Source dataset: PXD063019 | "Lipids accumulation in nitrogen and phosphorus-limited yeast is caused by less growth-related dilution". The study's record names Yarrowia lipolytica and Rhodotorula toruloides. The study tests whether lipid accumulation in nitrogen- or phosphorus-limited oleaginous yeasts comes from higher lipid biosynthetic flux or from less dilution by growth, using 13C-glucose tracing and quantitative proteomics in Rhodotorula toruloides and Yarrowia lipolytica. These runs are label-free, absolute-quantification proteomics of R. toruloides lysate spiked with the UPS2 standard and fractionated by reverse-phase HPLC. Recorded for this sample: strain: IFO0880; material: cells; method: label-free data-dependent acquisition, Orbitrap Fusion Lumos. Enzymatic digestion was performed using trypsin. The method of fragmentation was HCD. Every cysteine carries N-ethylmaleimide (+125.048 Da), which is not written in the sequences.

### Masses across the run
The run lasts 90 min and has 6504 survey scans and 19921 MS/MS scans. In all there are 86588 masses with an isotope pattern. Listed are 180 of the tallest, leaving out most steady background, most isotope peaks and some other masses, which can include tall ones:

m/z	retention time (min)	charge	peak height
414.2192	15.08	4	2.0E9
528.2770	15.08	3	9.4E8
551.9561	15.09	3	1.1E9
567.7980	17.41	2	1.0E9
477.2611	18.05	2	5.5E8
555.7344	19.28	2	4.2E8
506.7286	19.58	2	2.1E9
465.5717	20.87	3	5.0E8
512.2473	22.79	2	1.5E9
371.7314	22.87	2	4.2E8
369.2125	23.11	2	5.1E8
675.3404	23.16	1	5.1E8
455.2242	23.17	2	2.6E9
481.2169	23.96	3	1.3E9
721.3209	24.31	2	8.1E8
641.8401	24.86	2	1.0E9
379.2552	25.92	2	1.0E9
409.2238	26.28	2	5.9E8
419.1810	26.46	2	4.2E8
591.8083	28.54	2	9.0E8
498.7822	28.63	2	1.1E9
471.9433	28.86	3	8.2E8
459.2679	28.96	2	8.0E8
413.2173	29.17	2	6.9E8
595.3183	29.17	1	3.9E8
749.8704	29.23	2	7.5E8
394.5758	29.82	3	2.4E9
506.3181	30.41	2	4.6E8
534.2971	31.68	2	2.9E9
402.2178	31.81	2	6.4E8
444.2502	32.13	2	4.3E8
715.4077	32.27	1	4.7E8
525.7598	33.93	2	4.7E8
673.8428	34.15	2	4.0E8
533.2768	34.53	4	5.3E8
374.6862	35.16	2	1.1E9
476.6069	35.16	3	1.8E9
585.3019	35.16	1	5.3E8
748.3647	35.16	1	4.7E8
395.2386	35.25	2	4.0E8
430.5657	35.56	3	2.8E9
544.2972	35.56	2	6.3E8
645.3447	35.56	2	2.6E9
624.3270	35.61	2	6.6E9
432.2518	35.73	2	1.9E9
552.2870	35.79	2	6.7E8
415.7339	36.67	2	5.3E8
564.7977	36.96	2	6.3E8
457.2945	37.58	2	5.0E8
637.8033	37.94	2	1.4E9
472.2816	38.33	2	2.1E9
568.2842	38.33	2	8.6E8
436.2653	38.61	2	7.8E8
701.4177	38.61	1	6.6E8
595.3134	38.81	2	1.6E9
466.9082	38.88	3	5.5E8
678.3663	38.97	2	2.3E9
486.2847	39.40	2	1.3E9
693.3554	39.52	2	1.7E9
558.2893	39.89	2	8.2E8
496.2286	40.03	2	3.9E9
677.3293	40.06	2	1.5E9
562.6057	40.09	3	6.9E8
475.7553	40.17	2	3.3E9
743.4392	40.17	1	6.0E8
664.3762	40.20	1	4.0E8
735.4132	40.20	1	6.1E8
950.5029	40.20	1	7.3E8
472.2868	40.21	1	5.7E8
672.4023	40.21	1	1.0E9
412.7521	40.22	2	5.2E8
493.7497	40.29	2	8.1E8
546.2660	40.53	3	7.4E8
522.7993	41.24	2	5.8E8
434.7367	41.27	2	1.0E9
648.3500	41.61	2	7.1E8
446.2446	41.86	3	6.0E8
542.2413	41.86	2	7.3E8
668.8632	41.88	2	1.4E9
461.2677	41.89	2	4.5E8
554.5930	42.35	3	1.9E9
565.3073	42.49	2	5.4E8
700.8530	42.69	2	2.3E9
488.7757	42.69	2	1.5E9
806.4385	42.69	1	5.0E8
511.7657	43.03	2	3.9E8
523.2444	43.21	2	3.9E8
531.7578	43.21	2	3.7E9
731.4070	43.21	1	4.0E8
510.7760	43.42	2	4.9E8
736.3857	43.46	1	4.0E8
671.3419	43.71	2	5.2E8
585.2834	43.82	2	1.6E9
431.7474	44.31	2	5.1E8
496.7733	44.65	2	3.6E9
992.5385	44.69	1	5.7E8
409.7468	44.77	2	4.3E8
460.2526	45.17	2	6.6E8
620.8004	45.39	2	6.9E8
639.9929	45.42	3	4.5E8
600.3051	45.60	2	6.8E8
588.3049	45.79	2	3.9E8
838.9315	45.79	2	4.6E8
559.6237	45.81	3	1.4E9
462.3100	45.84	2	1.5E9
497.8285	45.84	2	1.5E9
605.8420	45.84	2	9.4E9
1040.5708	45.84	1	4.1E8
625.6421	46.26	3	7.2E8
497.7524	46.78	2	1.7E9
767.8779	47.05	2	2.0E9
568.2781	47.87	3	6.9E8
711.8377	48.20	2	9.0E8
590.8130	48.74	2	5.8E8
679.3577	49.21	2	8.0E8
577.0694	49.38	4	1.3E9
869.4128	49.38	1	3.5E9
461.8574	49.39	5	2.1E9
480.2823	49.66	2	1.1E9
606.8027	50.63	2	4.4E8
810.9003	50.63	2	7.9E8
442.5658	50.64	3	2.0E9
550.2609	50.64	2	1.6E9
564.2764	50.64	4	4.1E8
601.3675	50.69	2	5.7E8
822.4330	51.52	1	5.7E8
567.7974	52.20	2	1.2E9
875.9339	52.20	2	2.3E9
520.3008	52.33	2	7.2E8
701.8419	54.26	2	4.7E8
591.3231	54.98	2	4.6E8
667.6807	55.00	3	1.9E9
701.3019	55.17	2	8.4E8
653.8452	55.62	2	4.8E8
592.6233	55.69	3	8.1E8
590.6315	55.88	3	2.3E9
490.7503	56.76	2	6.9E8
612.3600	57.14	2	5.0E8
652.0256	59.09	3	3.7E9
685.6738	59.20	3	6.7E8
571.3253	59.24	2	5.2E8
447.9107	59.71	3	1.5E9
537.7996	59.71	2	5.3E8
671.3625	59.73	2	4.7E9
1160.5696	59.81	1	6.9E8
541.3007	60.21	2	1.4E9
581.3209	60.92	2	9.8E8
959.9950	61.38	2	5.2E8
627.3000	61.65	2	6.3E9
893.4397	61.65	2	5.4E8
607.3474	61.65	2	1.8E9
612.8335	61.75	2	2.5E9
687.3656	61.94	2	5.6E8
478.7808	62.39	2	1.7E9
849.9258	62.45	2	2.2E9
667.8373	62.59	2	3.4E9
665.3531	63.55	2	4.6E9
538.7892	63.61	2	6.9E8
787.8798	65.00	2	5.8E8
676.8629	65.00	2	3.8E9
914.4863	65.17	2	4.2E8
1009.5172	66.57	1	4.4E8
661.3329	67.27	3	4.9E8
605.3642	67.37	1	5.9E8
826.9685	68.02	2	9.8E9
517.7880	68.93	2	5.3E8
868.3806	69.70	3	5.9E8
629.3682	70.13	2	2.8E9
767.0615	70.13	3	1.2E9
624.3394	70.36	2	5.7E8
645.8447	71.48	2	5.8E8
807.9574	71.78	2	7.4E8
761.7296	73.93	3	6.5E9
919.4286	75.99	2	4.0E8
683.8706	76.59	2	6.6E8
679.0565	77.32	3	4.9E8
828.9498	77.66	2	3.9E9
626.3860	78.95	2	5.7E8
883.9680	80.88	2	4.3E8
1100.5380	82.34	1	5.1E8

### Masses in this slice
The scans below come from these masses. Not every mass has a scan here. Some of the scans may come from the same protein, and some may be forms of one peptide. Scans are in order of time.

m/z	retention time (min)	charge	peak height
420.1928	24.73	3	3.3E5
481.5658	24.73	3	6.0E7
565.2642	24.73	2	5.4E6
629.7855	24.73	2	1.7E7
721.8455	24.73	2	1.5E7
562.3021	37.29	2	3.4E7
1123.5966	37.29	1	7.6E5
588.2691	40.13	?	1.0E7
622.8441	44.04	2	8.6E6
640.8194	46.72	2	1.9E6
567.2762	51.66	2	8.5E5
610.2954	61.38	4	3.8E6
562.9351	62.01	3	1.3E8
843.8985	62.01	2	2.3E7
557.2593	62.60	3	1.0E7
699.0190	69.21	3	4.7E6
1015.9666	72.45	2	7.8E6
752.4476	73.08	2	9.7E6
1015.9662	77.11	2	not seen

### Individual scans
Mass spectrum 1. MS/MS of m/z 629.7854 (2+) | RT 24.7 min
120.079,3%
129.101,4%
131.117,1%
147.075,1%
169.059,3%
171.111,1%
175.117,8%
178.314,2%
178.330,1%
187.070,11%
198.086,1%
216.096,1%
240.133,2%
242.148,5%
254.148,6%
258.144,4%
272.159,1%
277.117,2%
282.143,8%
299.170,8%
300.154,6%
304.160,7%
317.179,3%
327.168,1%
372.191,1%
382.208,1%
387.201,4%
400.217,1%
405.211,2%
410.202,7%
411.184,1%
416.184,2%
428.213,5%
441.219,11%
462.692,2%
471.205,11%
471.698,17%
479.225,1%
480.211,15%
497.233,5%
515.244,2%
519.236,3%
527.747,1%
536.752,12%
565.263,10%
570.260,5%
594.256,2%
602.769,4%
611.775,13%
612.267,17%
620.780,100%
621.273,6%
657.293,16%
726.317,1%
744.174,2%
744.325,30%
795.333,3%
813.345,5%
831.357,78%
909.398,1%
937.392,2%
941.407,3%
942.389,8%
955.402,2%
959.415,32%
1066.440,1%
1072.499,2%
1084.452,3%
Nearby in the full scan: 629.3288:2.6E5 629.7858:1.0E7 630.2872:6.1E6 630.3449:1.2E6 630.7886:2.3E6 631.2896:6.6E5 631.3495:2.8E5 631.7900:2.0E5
Labelled peaks:
175.117,y1 +R
304.160,y2 +E
441.219,y3 +H
570.260,y4 +E
657.293,y5 +S
744.325,y6 +S
831.357,y7 +S
416.184,y7++
959.415,y8 +Q
480.211,y8++
1072.499,y9 +L
536.752,y9++
565.263,y10++ +G
187.070,b2 +EG
300.154,b3 +L
428.213,b4 +Q
515.244,b5 +S
955.402,b9
1084.452,b10 +E
726.317,y6-H2O
813.345,y7-H2O
941.407,y8-H2O
942.389,y8-NH3
471.205,y8-H2O++
471.698,y8-NH3++
527.747,y9-H2O++
169.059,b2-H2O
282.143,b3-H2O
410.202,b4-H2O
411.184,b4-NH3
497.233,b5-H2O
937.392,b9-H2O
1066.440,b10-H2O
272.159,a3
400.217,a4
620.780,precursor-H2O++
621.273,precursor-NH3++
171.111,int. GL
198.086,int. QS-H2O
216.096,int. QS
242.148,int. LQ
299.170,int. GLQ
Best candidate: EGLQSSSEHER
P(correct): 0.99
Source protein: RHTO0S18e01684g1_1 (RHTO0S_18e01684g, A0A061BN77)

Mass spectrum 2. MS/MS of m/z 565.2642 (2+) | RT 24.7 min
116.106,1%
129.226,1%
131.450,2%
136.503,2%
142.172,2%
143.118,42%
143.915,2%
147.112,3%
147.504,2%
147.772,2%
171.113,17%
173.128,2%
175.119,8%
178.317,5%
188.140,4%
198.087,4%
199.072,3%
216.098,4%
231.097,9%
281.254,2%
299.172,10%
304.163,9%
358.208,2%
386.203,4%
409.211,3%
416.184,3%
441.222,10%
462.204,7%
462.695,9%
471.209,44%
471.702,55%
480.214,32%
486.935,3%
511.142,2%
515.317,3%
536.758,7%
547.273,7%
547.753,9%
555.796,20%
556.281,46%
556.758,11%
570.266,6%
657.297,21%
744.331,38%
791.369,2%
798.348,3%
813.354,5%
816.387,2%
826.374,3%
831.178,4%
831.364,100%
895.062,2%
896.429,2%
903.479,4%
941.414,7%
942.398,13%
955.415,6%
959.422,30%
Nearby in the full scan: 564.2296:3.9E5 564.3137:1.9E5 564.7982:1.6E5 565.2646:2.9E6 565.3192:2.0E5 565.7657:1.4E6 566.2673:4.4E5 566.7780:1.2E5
Compared with scan 1, the neutral mass is about 129.04 Da lighter. The two peak together, so the shorter may have broken off the longer in the ion source. Shared peaks include that scan's y4, y5, y6, y7, y7++, y8, y8++ and y9++. Moved by the same mass: scan 1's b3 to 171.113 (b2 here), b4 to 299.172 (b3 here), b5 to 386.203 (b4 here), b9 to 826.374 (b8 here), b10 to 955.415 (b9 here).
Labelled peaks:
175.119,y1 +R
304.163,y2 +E
441.222,y3 +H
570.266,y4 +E
657.297,y5 +S
744.331,y6 +S
831.364,y7 +S
416.184,y7++
959.422,y8 +Q
480.214,y8++
536.758,y9++ +L
171.113,b2 +GL
299.172,b3 +Q
386.203,b4 +S
826.374,b8
955.415,b9 +E
813.354,y7-H2O
941.414,y8-H2O
942.398,y8-NH3
471.209,y8-H2O++
471.702,y8-NH3++
143.118,a2
358.208,a4
556.758,precursor-NH3++
198.087,int. QS-H2O
216.098,int. QS
Best candidate: GLQSSSEHER
P(correct): 0.99
Source protein: RHTO0S18e01684g1_1 (RHTO0S_18e01684g, A0A061BN77)

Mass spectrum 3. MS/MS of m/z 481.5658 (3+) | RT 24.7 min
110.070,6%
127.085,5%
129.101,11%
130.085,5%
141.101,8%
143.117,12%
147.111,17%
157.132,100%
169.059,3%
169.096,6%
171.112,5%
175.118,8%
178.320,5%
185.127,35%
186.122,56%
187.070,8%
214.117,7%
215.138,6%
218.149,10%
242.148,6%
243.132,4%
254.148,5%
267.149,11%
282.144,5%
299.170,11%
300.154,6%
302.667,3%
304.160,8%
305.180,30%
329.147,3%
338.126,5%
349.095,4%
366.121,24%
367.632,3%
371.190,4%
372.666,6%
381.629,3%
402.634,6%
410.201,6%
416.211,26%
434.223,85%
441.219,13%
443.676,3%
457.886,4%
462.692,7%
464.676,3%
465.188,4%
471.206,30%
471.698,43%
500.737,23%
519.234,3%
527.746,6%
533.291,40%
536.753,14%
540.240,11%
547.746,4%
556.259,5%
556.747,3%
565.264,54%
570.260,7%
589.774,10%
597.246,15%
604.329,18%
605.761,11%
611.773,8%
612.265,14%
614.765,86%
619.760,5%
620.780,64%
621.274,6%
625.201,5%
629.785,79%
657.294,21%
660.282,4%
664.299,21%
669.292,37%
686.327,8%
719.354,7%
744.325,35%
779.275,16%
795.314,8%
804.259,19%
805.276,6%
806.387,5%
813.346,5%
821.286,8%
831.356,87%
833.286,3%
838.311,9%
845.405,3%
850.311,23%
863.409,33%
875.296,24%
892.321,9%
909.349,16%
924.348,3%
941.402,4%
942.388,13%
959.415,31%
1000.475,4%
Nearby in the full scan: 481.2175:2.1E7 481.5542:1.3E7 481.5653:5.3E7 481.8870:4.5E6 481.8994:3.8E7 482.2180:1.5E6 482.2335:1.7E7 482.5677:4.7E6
Compared with scan 1, the neutral mass is about 184.12 Da heavier. The two peak together, so the shorter may have broken off the longer in the ion source. The peaks in common include scan 1's y3, y4, y5, y6, y7, y8, y9++ and y10++. Moved by the same mass: scan 1's b2 to 371.190 (b4 here).
Labelled peaks:
175.118,y1 +R
304.160,y2 +E
441.219,y3 +H
570.260,y4 +E
657.294,y5 +S
329.147,y5++
744.325,y6 +S
372.666,y6++
831.356,y7 +S
959.415,y8 +Q
536.753,y9++ +L
565.264,y10++ +G
629.785,y11++ +E
686.327,y12++ +L
457.886,y12+++
185.127,b2 +AL
371.190,b4 +EG
813.346,y7-H2O
941.402,y8-H2O
942.388,y8-NH3
471.206,y8-H2O++
471.698,y8-NH3++
527.746,y9-H2O++
556.259,y10-H2O++
556.747,y10-NH3++
620.780,y11-H2O++
621.274,y11-NH3++
157.132,a2
143.117,int. GL-CO
169.059,int. EG-H2O
171.112,int. GL
187.070,int. EG
215.138,int. LE-CO
242.148,int. LQ
243.132,int. LE
282.144,int. LEG-H2O
299.170,int. GLQ
300.154,int. LEG
416.211,int. LQSS
110.070,imm(H)
Best candidate: ALEGLQSSSEHER
P(correct): 0.99
Source protein: RHTO0S18e01684g1_1 (RHTO0S_18e01684g, A0A061BN77)
Probable second peptide in the scan: NVCHGSDAVESAK (3+, m/z 481.22): y1 147.111, b2 214.117, y2 218.149, y3 305.180, y4 434.223, y5 533.291, y6 604.329, y7 719.354, y8 806.387, b7 838.311, y9 863.409, b8 909.349

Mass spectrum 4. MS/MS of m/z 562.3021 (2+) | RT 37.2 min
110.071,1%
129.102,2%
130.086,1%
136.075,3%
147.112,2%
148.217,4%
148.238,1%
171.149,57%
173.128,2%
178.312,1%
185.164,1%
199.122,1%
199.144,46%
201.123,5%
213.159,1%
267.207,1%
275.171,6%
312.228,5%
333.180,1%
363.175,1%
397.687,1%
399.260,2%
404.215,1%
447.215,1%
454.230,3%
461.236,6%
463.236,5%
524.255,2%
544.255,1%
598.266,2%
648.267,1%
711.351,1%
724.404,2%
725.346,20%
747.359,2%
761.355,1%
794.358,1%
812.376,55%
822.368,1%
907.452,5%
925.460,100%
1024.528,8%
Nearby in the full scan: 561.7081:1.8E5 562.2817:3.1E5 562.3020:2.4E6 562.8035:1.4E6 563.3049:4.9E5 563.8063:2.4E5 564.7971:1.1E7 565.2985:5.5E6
Labelled peaks:
147.112,y1 +K
275.171,y3 +GA
404.215,y4 +E
461.236,y5 +G
725.346,y7 +YT
363.175,y7++
812.376,y8 +S
925.460,y9 +L
463.236,y9++
1024.528,y10 +V
199.144,b2 +VV
312.228,b3 +L
399.260,b4 +S
129.102,y1-H2O
130.086,y1-NH3
201.123,y2-NH3
794.358,y8-H2O
397.687,y8-H2O++
907.452,y9-H2O
454.230,y9-H2O++
171.149,a2
185.164,int. VL-CO
213.159,int. VL
136.075,imm(Y)
Best candidate: VVLSYTGEGAK
P(correct): 0.99
Source protein: Homoserine kinase (FGENESH: predicted gene_1.247, A0A0K3CB67)

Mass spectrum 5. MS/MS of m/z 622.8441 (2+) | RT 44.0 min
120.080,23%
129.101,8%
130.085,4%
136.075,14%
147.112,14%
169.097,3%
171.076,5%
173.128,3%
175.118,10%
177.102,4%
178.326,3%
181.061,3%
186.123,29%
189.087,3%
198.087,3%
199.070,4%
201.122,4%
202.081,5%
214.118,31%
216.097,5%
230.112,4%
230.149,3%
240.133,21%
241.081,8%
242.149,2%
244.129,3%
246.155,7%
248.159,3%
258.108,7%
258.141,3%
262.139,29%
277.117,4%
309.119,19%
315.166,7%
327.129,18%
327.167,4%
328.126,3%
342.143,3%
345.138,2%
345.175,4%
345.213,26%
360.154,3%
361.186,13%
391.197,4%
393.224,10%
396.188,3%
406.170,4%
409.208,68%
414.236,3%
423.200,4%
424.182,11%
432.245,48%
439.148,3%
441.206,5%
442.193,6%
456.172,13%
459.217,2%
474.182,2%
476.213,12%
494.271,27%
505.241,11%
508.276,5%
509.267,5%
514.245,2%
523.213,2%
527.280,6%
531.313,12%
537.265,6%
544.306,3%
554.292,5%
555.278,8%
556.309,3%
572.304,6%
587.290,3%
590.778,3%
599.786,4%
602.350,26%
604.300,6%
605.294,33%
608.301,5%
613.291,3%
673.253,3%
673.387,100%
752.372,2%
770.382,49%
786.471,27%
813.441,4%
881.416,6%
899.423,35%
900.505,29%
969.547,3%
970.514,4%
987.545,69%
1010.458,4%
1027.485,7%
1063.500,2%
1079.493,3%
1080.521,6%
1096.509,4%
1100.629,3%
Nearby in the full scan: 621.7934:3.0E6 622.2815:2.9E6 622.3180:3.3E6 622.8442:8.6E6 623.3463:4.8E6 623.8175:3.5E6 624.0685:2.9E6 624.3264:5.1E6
Labelled peaks:
147.112,y1 +K
248.159,y2 +T
345.213,y3 +P
432.245,y4 +S
531.313,y5 +V
602.350,y6 +A
673.387,y7 +A
786.471,y8 +I
900.505,y9 +N
987.545,y10 +S
494.271,y10++
1100.629,y11 +I
258.141,b3 +GSI
345.175,b4 +S
459.217,b5 +N
572.304,b6 +I
813.441,b9 +AAV
129.101,y1-H2O
130.085,y1-NH3
414.236,y4-H2O
969.547,y10-H2O
970.514,y10-NH3
240.133,b3-H2O
327.167,b4-H2O
441.206,b5-H2O
442.193,b5-NH3
554.292,b6-H2O
555.278,b6-NH3
230.149,a3
544.306,a6
173.128,int. SI-CO
201.122,int. SI
202.081,int. SN
242.149,int. AAV
315.166,int. ISN
Best candidate: GSISNIAAVSPTK
P(correct): 0.99
Source protein: non-specific serine/threonine protein kinase (FGENESH: predicted gene_9.87, A0A0K3CKC1)

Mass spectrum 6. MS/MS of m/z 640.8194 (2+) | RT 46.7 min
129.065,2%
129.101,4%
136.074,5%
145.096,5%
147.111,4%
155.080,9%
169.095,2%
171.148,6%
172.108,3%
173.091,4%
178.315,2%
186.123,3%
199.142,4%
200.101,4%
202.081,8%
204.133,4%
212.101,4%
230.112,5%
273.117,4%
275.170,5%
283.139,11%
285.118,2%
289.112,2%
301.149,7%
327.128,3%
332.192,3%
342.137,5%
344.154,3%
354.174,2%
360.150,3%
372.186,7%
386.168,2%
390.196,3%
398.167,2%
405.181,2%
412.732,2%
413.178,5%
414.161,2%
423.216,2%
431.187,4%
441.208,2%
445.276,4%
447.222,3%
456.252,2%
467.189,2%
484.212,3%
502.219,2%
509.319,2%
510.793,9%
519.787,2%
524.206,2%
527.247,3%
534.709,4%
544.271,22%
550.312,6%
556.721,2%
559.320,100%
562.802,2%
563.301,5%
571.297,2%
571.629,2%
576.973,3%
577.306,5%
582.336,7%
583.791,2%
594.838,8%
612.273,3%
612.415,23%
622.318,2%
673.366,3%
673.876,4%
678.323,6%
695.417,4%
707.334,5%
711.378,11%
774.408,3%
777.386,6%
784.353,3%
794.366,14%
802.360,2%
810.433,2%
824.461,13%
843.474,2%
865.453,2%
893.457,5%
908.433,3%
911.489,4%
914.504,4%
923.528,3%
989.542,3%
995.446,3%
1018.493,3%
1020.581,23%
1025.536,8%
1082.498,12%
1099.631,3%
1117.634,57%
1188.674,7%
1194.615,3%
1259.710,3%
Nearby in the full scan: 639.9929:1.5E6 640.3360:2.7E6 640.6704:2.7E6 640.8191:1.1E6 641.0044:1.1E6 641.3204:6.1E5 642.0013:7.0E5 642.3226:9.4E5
Labelled peaks:
563.301,y5
678.323,y6 +D
777.386,y7 +V
908.433,y8 +M
995.446,y9 +S
1082.498,y10 +S
199.142,b2 +VV
1018.493,y10-CH4SO
171.148,a2
Best candidate: VVSSMVDGIM[Oxidation]AR
P(correct): 0.90
Source protein: ornithine carbamoyltransferase (AAT19DRAFT_13302, A0A2T0AE55)

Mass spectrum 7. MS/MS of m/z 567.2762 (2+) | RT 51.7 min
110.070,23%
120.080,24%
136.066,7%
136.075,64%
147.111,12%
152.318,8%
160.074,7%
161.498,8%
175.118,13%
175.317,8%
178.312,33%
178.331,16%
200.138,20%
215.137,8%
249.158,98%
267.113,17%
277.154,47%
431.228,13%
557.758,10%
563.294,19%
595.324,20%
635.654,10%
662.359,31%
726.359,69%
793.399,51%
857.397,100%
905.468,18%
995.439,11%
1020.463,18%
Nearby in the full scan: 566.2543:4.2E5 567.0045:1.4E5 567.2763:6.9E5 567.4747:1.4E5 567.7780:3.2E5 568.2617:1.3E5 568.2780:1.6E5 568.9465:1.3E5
Labelled peaks:
175.118,y1 +R
563.294,y4 +QLM[Oxidation]
726.359,y5 +Y
857.397,y6 +M
1020.463,y7 +Y
277.154,b2 +LY
662.359,y5-CH4SO
793.399,y6-CH4SO
249.158,a2
136.075,imm(Y)
Best candidate: LYMYQLM[Oxidation]R
P(correct): 0.99
Source protein: BY PROTMAP: gi|472586288|gb|EMS23816.1| glycogen synthase kinase 3 beta [Rhodosporidium toruloides NP11] (FGENESH: predicted gene_12.171, A0A0K3CNT7)

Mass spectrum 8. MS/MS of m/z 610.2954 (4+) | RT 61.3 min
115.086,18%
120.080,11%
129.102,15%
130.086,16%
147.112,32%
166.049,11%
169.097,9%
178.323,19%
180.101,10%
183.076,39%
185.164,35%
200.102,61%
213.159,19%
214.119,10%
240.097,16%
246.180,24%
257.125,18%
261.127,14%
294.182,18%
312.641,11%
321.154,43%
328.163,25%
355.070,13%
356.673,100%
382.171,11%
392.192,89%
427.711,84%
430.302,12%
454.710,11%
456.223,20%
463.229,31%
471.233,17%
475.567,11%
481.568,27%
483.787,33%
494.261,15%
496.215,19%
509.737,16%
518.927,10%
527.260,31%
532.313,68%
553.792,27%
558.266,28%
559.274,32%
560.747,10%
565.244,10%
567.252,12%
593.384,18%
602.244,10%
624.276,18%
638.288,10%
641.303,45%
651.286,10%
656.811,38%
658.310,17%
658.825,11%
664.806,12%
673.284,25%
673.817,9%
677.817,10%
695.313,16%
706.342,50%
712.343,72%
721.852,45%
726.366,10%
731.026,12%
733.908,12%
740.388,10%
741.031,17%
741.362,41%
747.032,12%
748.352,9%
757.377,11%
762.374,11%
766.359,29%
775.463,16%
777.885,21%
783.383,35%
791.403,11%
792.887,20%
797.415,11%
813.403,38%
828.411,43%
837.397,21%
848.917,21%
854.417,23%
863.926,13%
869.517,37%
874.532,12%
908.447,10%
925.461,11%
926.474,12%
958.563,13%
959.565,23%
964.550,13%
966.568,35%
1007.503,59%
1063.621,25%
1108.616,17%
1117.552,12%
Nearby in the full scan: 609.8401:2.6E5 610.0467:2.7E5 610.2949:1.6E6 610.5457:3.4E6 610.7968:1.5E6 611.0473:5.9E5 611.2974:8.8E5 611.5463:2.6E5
Labelled peaks: -
Best candidate: unassigned

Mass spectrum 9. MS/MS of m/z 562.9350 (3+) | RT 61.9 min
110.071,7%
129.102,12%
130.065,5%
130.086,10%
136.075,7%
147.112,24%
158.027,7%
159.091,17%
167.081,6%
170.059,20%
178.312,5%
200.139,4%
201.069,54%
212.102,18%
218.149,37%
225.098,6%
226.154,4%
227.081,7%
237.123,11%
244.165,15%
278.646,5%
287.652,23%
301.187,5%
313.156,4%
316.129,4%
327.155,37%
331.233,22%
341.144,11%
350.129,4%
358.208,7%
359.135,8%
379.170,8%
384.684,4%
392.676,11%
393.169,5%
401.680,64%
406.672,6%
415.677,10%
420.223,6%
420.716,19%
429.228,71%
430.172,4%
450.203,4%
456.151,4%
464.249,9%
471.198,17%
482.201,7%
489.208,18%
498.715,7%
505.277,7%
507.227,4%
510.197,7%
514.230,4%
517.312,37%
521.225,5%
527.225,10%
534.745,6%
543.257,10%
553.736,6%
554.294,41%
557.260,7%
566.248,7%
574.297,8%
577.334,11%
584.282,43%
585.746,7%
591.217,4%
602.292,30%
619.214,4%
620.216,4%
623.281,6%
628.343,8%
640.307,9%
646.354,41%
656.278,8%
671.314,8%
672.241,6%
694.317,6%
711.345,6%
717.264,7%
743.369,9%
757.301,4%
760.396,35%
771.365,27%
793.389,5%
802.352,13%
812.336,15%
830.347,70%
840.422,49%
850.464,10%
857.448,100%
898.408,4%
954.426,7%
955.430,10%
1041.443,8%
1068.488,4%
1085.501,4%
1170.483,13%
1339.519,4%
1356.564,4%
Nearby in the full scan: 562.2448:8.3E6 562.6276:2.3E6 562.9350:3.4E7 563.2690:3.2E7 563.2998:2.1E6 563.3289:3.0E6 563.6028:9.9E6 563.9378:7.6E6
Labelled peaks:
147.112,y1 +K
218.149,y2 +A
331.233,y3 +I
517.312,y4 +W
646.354,y5 +E
760.396,y6 +N
857.448,y7 +P
429.228,y7++
1085.501,y8 +C
543.257,y8++
489.208,b4
602.292,b5 +L
830.347,b6 +C
415.677,b6++
1041.443,b8 +PN
521.225,b8++
1170.483,b9 +E
585.746,b9++
1356.564,b10 +W
129.102,y1-H2O
130.086,y1-NH3
200.139,y2-H2O
628.343,y5-H2O
743.369,y6-NH3
840.422,y7-NH3
420.223,y7-H2O++
420.716,y7-NH3++
1068.488,y8-NH3
534.745,y8-NH3++
471.198,b4-H2O
584.282,b5-H2O
812.336,b6-H2O
406.672,b6-H2O++
237.123,a2
574.297,a5
802.352,a6
557.260,precursor-NH3+++
212.102,int. PN
225.098,int. HS
316.129,int. EW
341.144,int. PNE
430.172,int. NEW
527.225,int. PNEW
640.307,int. PNEWI
711.345,int. PNEWIA
110.071,imm(H)
136.075,imm(Y)
159.091,imm(W)
Best candidate: TYHSLCPNEWIAK
P(correct): 0.99
Source protein: Cytochrome c oxidase subunit (Rt10032_c14g5211, A0A511KNU2)

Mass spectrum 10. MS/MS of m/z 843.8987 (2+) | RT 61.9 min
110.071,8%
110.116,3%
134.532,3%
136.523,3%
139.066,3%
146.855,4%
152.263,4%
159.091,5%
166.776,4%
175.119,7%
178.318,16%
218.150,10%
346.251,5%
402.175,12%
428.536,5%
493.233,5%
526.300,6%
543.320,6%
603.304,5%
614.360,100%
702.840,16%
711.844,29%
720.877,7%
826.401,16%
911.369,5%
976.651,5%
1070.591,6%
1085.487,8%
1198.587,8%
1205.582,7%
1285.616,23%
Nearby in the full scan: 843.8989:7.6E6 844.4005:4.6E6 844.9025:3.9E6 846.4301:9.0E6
Labelled peaks:
218.150,y2 +AK
1085.487,y8
1198.587,y9 +L
1285.616,y10 +S
711.844,y11++ +H
402.175,b3 +TYH
702.840,y11-H2O++
110.071,imm(H)
159.091,imm(W)
Best candidate: TYHSLCPNEWIAK
P(correct): 0.90
Source protein: Cytochrome c oxidase subunit (Rt10032_c14g5211, A0A511KNU2)

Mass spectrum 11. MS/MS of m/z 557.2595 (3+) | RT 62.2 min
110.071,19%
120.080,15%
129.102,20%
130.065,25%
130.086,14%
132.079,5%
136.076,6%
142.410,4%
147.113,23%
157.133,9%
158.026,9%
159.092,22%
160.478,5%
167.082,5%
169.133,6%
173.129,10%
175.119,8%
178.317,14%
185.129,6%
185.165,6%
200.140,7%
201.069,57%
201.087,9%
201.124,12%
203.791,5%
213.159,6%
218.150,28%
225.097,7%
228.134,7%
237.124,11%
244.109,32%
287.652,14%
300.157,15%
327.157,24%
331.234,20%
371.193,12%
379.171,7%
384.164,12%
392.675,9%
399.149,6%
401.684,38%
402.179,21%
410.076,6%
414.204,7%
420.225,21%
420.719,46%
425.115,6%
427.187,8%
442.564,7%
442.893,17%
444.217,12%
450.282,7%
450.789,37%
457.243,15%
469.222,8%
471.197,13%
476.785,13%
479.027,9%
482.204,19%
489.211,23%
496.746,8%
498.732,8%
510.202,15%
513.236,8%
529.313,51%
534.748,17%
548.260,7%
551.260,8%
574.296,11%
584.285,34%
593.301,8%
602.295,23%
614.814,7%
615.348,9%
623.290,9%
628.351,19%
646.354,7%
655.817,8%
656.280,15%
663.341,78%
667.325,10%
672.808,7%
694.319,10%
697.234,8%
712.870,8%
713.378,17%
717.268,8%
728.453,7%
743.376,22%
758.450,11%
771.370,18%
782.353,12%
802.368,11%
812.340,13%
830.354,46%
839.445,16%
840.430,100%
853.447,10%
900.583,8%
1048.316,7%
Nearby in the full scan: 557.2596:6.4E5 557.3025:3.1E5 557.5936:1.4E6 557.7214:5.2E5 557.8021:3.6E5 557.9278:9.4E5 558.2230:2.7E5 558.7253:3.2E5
Against scan 9, the neutral mass is about 17.03 Da lighter. Shared peaks include scan 9's b4, b5, b6, y1, y2, y3 and y5. Moved by the same mass, divided by the ion's charge: scan 9's y6 to 743.376, y7 to 840.430, y7++ to 420.719, y8++ to 534.748.
Labelled peaks:
147.113,y1 +K
218.150,y2 +A
331.234,y3 +I
646.354,y5 +EW
743.376,y6 +N[Ammonia-loss]
840.430,y7 +P
420.719,y7++
534.748,y8++ +C
402.179,b3 +TYH
489.211,b4 +S
602.295,b5 +L
830.354,b6 +C
129.102,y1-H2O
130.086,y1-NH3
200.140,y2-H2O
201.124,y2-NH3
628.351,y5-H2O
384.164,b3-H2O
471.197,b4-H2O
584.285,b5-H2O
812.340,b6-H2O
237.124,a2
551.260,precursor-H2O+++
510.202,int. PN[Ammonia-loss]EW
694.319,int. PN[Ammonia-loss]EWIA
110.071,imm(H)
136.076,imm(Y)
159.092,imm(W)
Best candidate: TYHSLCPN[Ammonia-loss]EWIAK
P(correct): 0.75
Source protein: Cytochrome c oxidase subunit (Rt10032_c14g5211, A0A511KNU2), if the peptide is right

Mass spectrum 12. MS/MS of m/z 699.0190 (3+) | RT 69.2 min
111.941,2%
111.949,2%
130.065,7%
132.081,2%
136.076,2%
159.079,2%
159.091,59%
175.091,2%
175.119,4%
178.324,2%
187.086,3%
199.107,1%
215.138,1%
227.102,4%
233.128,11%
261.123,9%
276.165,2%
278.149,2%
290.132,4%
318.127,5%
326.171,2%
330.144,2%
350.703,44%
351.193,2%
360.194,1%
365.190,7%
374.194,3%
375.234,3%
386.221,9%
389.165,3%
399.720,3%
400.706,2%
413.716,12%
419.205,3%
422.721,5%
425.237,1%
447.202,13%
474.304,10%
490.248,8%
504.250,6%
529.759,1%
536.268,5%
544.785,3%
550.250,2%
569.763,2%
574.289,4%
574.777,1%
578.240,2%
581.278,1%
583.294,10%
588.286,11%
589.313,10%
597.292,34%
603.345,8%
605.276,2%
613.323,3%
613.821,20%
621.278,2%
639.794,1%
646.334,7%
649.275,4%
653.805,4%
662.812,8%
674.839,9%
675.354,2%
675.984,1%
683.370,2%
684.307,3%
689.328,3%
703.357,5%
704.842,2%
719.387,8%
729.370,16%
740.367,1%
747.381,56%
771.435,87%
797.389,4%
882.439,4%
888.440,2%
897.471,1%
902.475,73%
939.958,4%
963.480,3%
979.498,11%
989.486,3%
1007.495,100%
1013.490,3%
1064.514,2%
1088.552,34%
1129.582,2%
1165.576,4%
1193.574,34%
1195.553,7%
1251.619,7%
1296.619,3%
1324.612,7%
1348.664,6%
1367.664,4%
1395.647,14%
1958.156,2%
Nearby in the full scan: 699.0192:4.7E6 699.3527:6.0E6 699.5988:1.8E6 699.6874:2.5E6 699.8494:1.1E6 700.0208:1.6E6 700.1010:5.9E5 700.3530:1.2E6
Labelled peaks:
175.119,y1 +R
276.165,y2 +T
375.234,y3 +V
474.304,y4 +V
603.345,y5 +E
350.703,y6++ +P
771.435,y7 +A
386.221,y7++
902.475,y8 +M
1088.552,y9 +W
544.785,y9++
1251.619,y10 +Y
1348.664,y11 +P
674.839,y11++
490.248,b4
589.313,b5 +V
646.334,b6 +G
747.381,b7 +T
374.194,b7++
422.721,b8++ +P
1007.495,b9 +Y
504.250,b9++
1193.574,b10 +W
597.292,b10++
1324.612,b11 +M
662.812,b11++
1395.647,b12 +A
683.370,y6-NH3
536.268,y9-NH3++
729.370,b7-H2O
365.190,b7-H2O++
413.716,b8-H2O++
989.486,b9-H2O
588.286,b10-H2O++
653.805,b11-H2O++
689.328,b12-H2O++
719.387,a7
979.498,a9
1165.576,a10
1296.619,a11
1367.664,a12
199.107,int. TP
227.102,int. PE
233.128,int. PY-CO
261.123,int. PY
290.132,int. WM-CO
318.127,int. WM
326.171,int. PEV
389.165,int. WMA
425.237,int. PEVV
447.202,int. PYW
578.240,int. PYWM
649.275,int. PYWMA
136.076,imm(Y)
159.091,imm(W)
Best candidate: RTTMVGTPYWMAPEVVTR
P(correct): 0.99
Source protein: non-specific serine/threonine protein kinase (FGENESH: predicted gene_1.793, A0A0K3C8I6)

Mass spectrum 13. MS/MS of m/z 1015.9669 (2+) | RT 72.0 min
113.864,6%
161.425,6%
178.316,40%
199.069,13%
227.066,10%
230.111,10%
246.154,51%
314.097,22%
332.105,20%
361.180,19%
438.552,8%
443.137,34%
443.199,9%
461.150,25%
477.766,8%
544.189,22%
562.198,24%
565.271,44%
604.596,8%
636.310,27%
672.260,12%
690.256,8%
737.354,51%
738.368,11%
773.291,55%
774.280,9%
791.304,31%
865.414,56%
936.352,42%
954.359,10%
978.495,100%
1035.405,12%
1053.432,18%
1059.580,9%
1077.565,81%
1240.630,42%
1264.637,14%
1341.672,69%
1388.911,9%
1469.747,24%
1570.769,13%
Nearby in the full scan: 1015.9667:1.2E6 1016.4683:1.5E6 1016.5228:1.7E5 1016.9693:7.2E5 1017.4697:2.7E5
Labelled peaks:
246.154,y2 +AR
361.180,y3 +D
565.271,y5 +GF
636.310,y6 +A
737.354,y7 +T
865.414,y8 +Q
978.495,y9 +L
1077.565,y10 +V
1240.630,y11 +Y
1341.672,y12 +T
1469.747,y13 +Q
1570.769,y14 +T
332.105,b3 +[Acetyl]-SDS
461.150,b4 +E
562.198,b5 +T
690.256,b6 +Q
791.304,b7 +T
954.359,b8 +Y
1053.432,b9 +V
227.066,b2-H2O
314.097,b3-H2O
443.137,b4-H2O
544.189,b5-H2O
773.291,b7-H2O
774.280,b7-NH3
936.352,b8-H2O
230.111,int. TQ
Best candidate: [Acetyl]-SDSETQTYVLQTAGFDAR
P(correct): 0.99
Source protein: Cytochrome c oxidase subunit (Rt10032_c14g5211, A0A511KNU2)

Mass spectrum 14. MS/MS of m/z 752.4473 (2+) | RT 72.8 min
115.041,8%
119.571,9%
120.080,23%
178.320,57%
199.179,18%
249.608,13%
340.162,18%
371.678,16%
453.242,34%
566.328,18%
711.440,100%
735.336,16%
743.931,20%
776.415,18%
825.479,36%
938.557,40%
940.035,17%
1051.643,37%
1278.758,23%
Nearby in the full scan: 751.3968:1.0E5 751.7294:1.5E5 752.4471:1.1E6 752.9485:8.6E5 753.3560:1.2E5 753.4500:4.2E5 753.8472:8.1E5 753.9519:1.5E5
Labelled peaks:
711.440,y7
825.479,y8 +N
938.557,y9 +L
1051.643,y10 +L
1278.758,y12 +NL
340.162,b3 +PQN
453.242,b4 +L
566.328,b5 +L
776.415,b7-NH3
743.931,precursor-NH3++
Best candidate: PQNLLLNPPTGVLK
P(correct): 0.90
Source protein: BY PROTMAP: gi|472586288|gb|EMS23816.1| glycogen synthase kinase 3 beta [Rhodosporidium toruloides NP11] (FGENESH: predicted gene_12.171, A0A0K3CNT7)

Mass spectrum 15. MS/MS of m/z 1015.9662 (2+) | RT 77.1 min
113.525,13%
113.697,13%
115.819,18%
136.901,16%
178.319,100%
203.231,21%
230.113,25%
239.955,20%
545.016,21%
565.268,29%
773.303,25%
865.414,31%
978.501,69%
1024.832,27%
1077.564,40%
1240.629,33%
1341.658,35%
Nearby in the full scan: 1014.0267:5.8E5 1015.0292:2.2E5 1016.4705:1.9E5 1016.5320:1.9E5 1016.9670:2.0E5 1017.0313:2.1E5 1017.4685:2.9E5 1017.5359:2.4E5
The same precursor as scan 13, but 5 min later. The peaks in common include that scan's y5, y8, y9, y10, y11 and y12.
Labelled peaks:
565.268,y5
865.414,y8 +QTA
978.501,y9 +L
1077.564,y10 +V
1240.629,y11 +Y
1341.658,y12 +T
773.303,b7-H2O
230.113,int. TQ
Best candidate: [Acetyl]-SDSETQTYVLQTAGFDAR
P(correct): 0.90
Source protein: Cytochrome c oxidase subunit (Rt10032_c14g5211, A0A511KNU2)

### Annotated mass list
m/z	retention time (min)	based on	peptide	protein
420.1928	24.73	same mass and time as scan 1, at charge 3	EGLQSSSEHER	RHTO0S18e01684g1_1 (A0A061BN77)
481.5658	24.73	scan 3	ALEGLQSSSEHER	RHTO0S18e01684g1_1 (A0A061BN77)
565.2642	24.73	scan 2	GLQSSSEHER	RHTO0S18e01684g1_1 (A0A061BN77)
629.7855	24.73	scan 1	EGLQSSSEHER	RHTO0S18e01684g1_1 (A0A061BN77)
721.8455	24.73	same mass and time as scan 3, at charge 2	ALEGLQSSSEHER	RHTO0S18e01684g1_1 (A0A061BN77)
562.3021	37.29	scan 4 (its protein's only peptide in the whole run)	VVLSYTGEGAK	Homoserine kinase (A0A0K3CB67) (rests on one peptide)
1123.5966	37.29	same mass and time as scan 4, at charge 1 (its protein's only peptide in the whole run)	VVLSYTGEGAK	Homoserine kinase (A0A0K3CB67) (rests on one peptide)
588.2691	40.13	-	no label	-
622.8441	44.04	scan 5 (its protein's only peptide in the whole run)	GSISNIAAVSPTK	non-specific serine/threonine protein kinase (A0A0K3CKC1) (rests on one peptide)
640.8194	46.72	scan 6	VVSSMVDGIM[Oxidation]AR	ornithine carbamoyltransferase (A0A2T0AE55)
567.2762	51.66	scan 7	LYMYQLM[Oxidation]R	BY PROTMAP: gi|472586288|gb|EMS23816.1| glycogen synthase kinase 3 beta [Rhodosporidium toruloides NP11] (A0A0K3CNT7)
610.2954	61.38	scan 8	no label	-
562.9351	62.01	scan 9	TYHSLCPNEWIAK	Cytochrome c oxidase subunit (A0A511KNU2)
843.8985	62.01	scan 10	TYHSLCPNEWIAK	Cytochrome c oxidase subunit (A0A511KNU2)
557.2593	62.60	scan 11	TYHSLCPN[Ammonia-loss]EWIAK (uncertain)	Cytochrome c oxidase subunit (A0A511KNU2), if the peptide is right
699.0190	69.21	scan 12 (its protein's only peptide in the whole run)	RTTMVGTPYWMAPEVVTR	non-specific serine/threonine protein kinase (A0A0K3C8I6) (rests on one peptide)
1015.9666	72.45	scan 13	[Acetyl]-SDSETQTYVLQTAGFDAR	Cytochrome c oxidase subunit (A0A511KNU2)
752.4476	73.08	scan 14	PQNLLLNPPTGVLK	BY PROTMAP: gi|472586288|gb|EMS23816.1| glycogen synthase kinase 3 beta [Rhodosporidium toruloides NP11] (A0A0K3CNT7)
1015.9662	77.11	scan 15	[Acetyl]-SDSETQTYVLQTAGFDAR	Cytochrome c oxidase subunit (A0A511KNU2)

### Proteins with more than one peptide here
- Scans 1, 2 and 3: 3 peptides of RHTO0S18e01684g1_1 (RHTO0S_18e01684g, A0A061BN77). These scans cover residues 49-61 of its 754 residues.
- Scans 7 and 14: 2 peptides of BY PROTMAP: gi|472586288|gb|EMS23816.1| glycogen synthase kinase 3 beta [Rhodosporidium toruloides NP11] (FGENESH: predicted gene_12.171, A0A0K3CNT7). These scans cover residues 275-282 and 299-312 of its 524 residues.
- Scans 9, 10, 13 and 15: 2 peptides of Cytochrome c oxidase subunit (Rt10032_c14g5211, A0A511KNU2). These scans cover residues 2-19 and 56-68 of its 83 residues. Scan 11 may belong here too.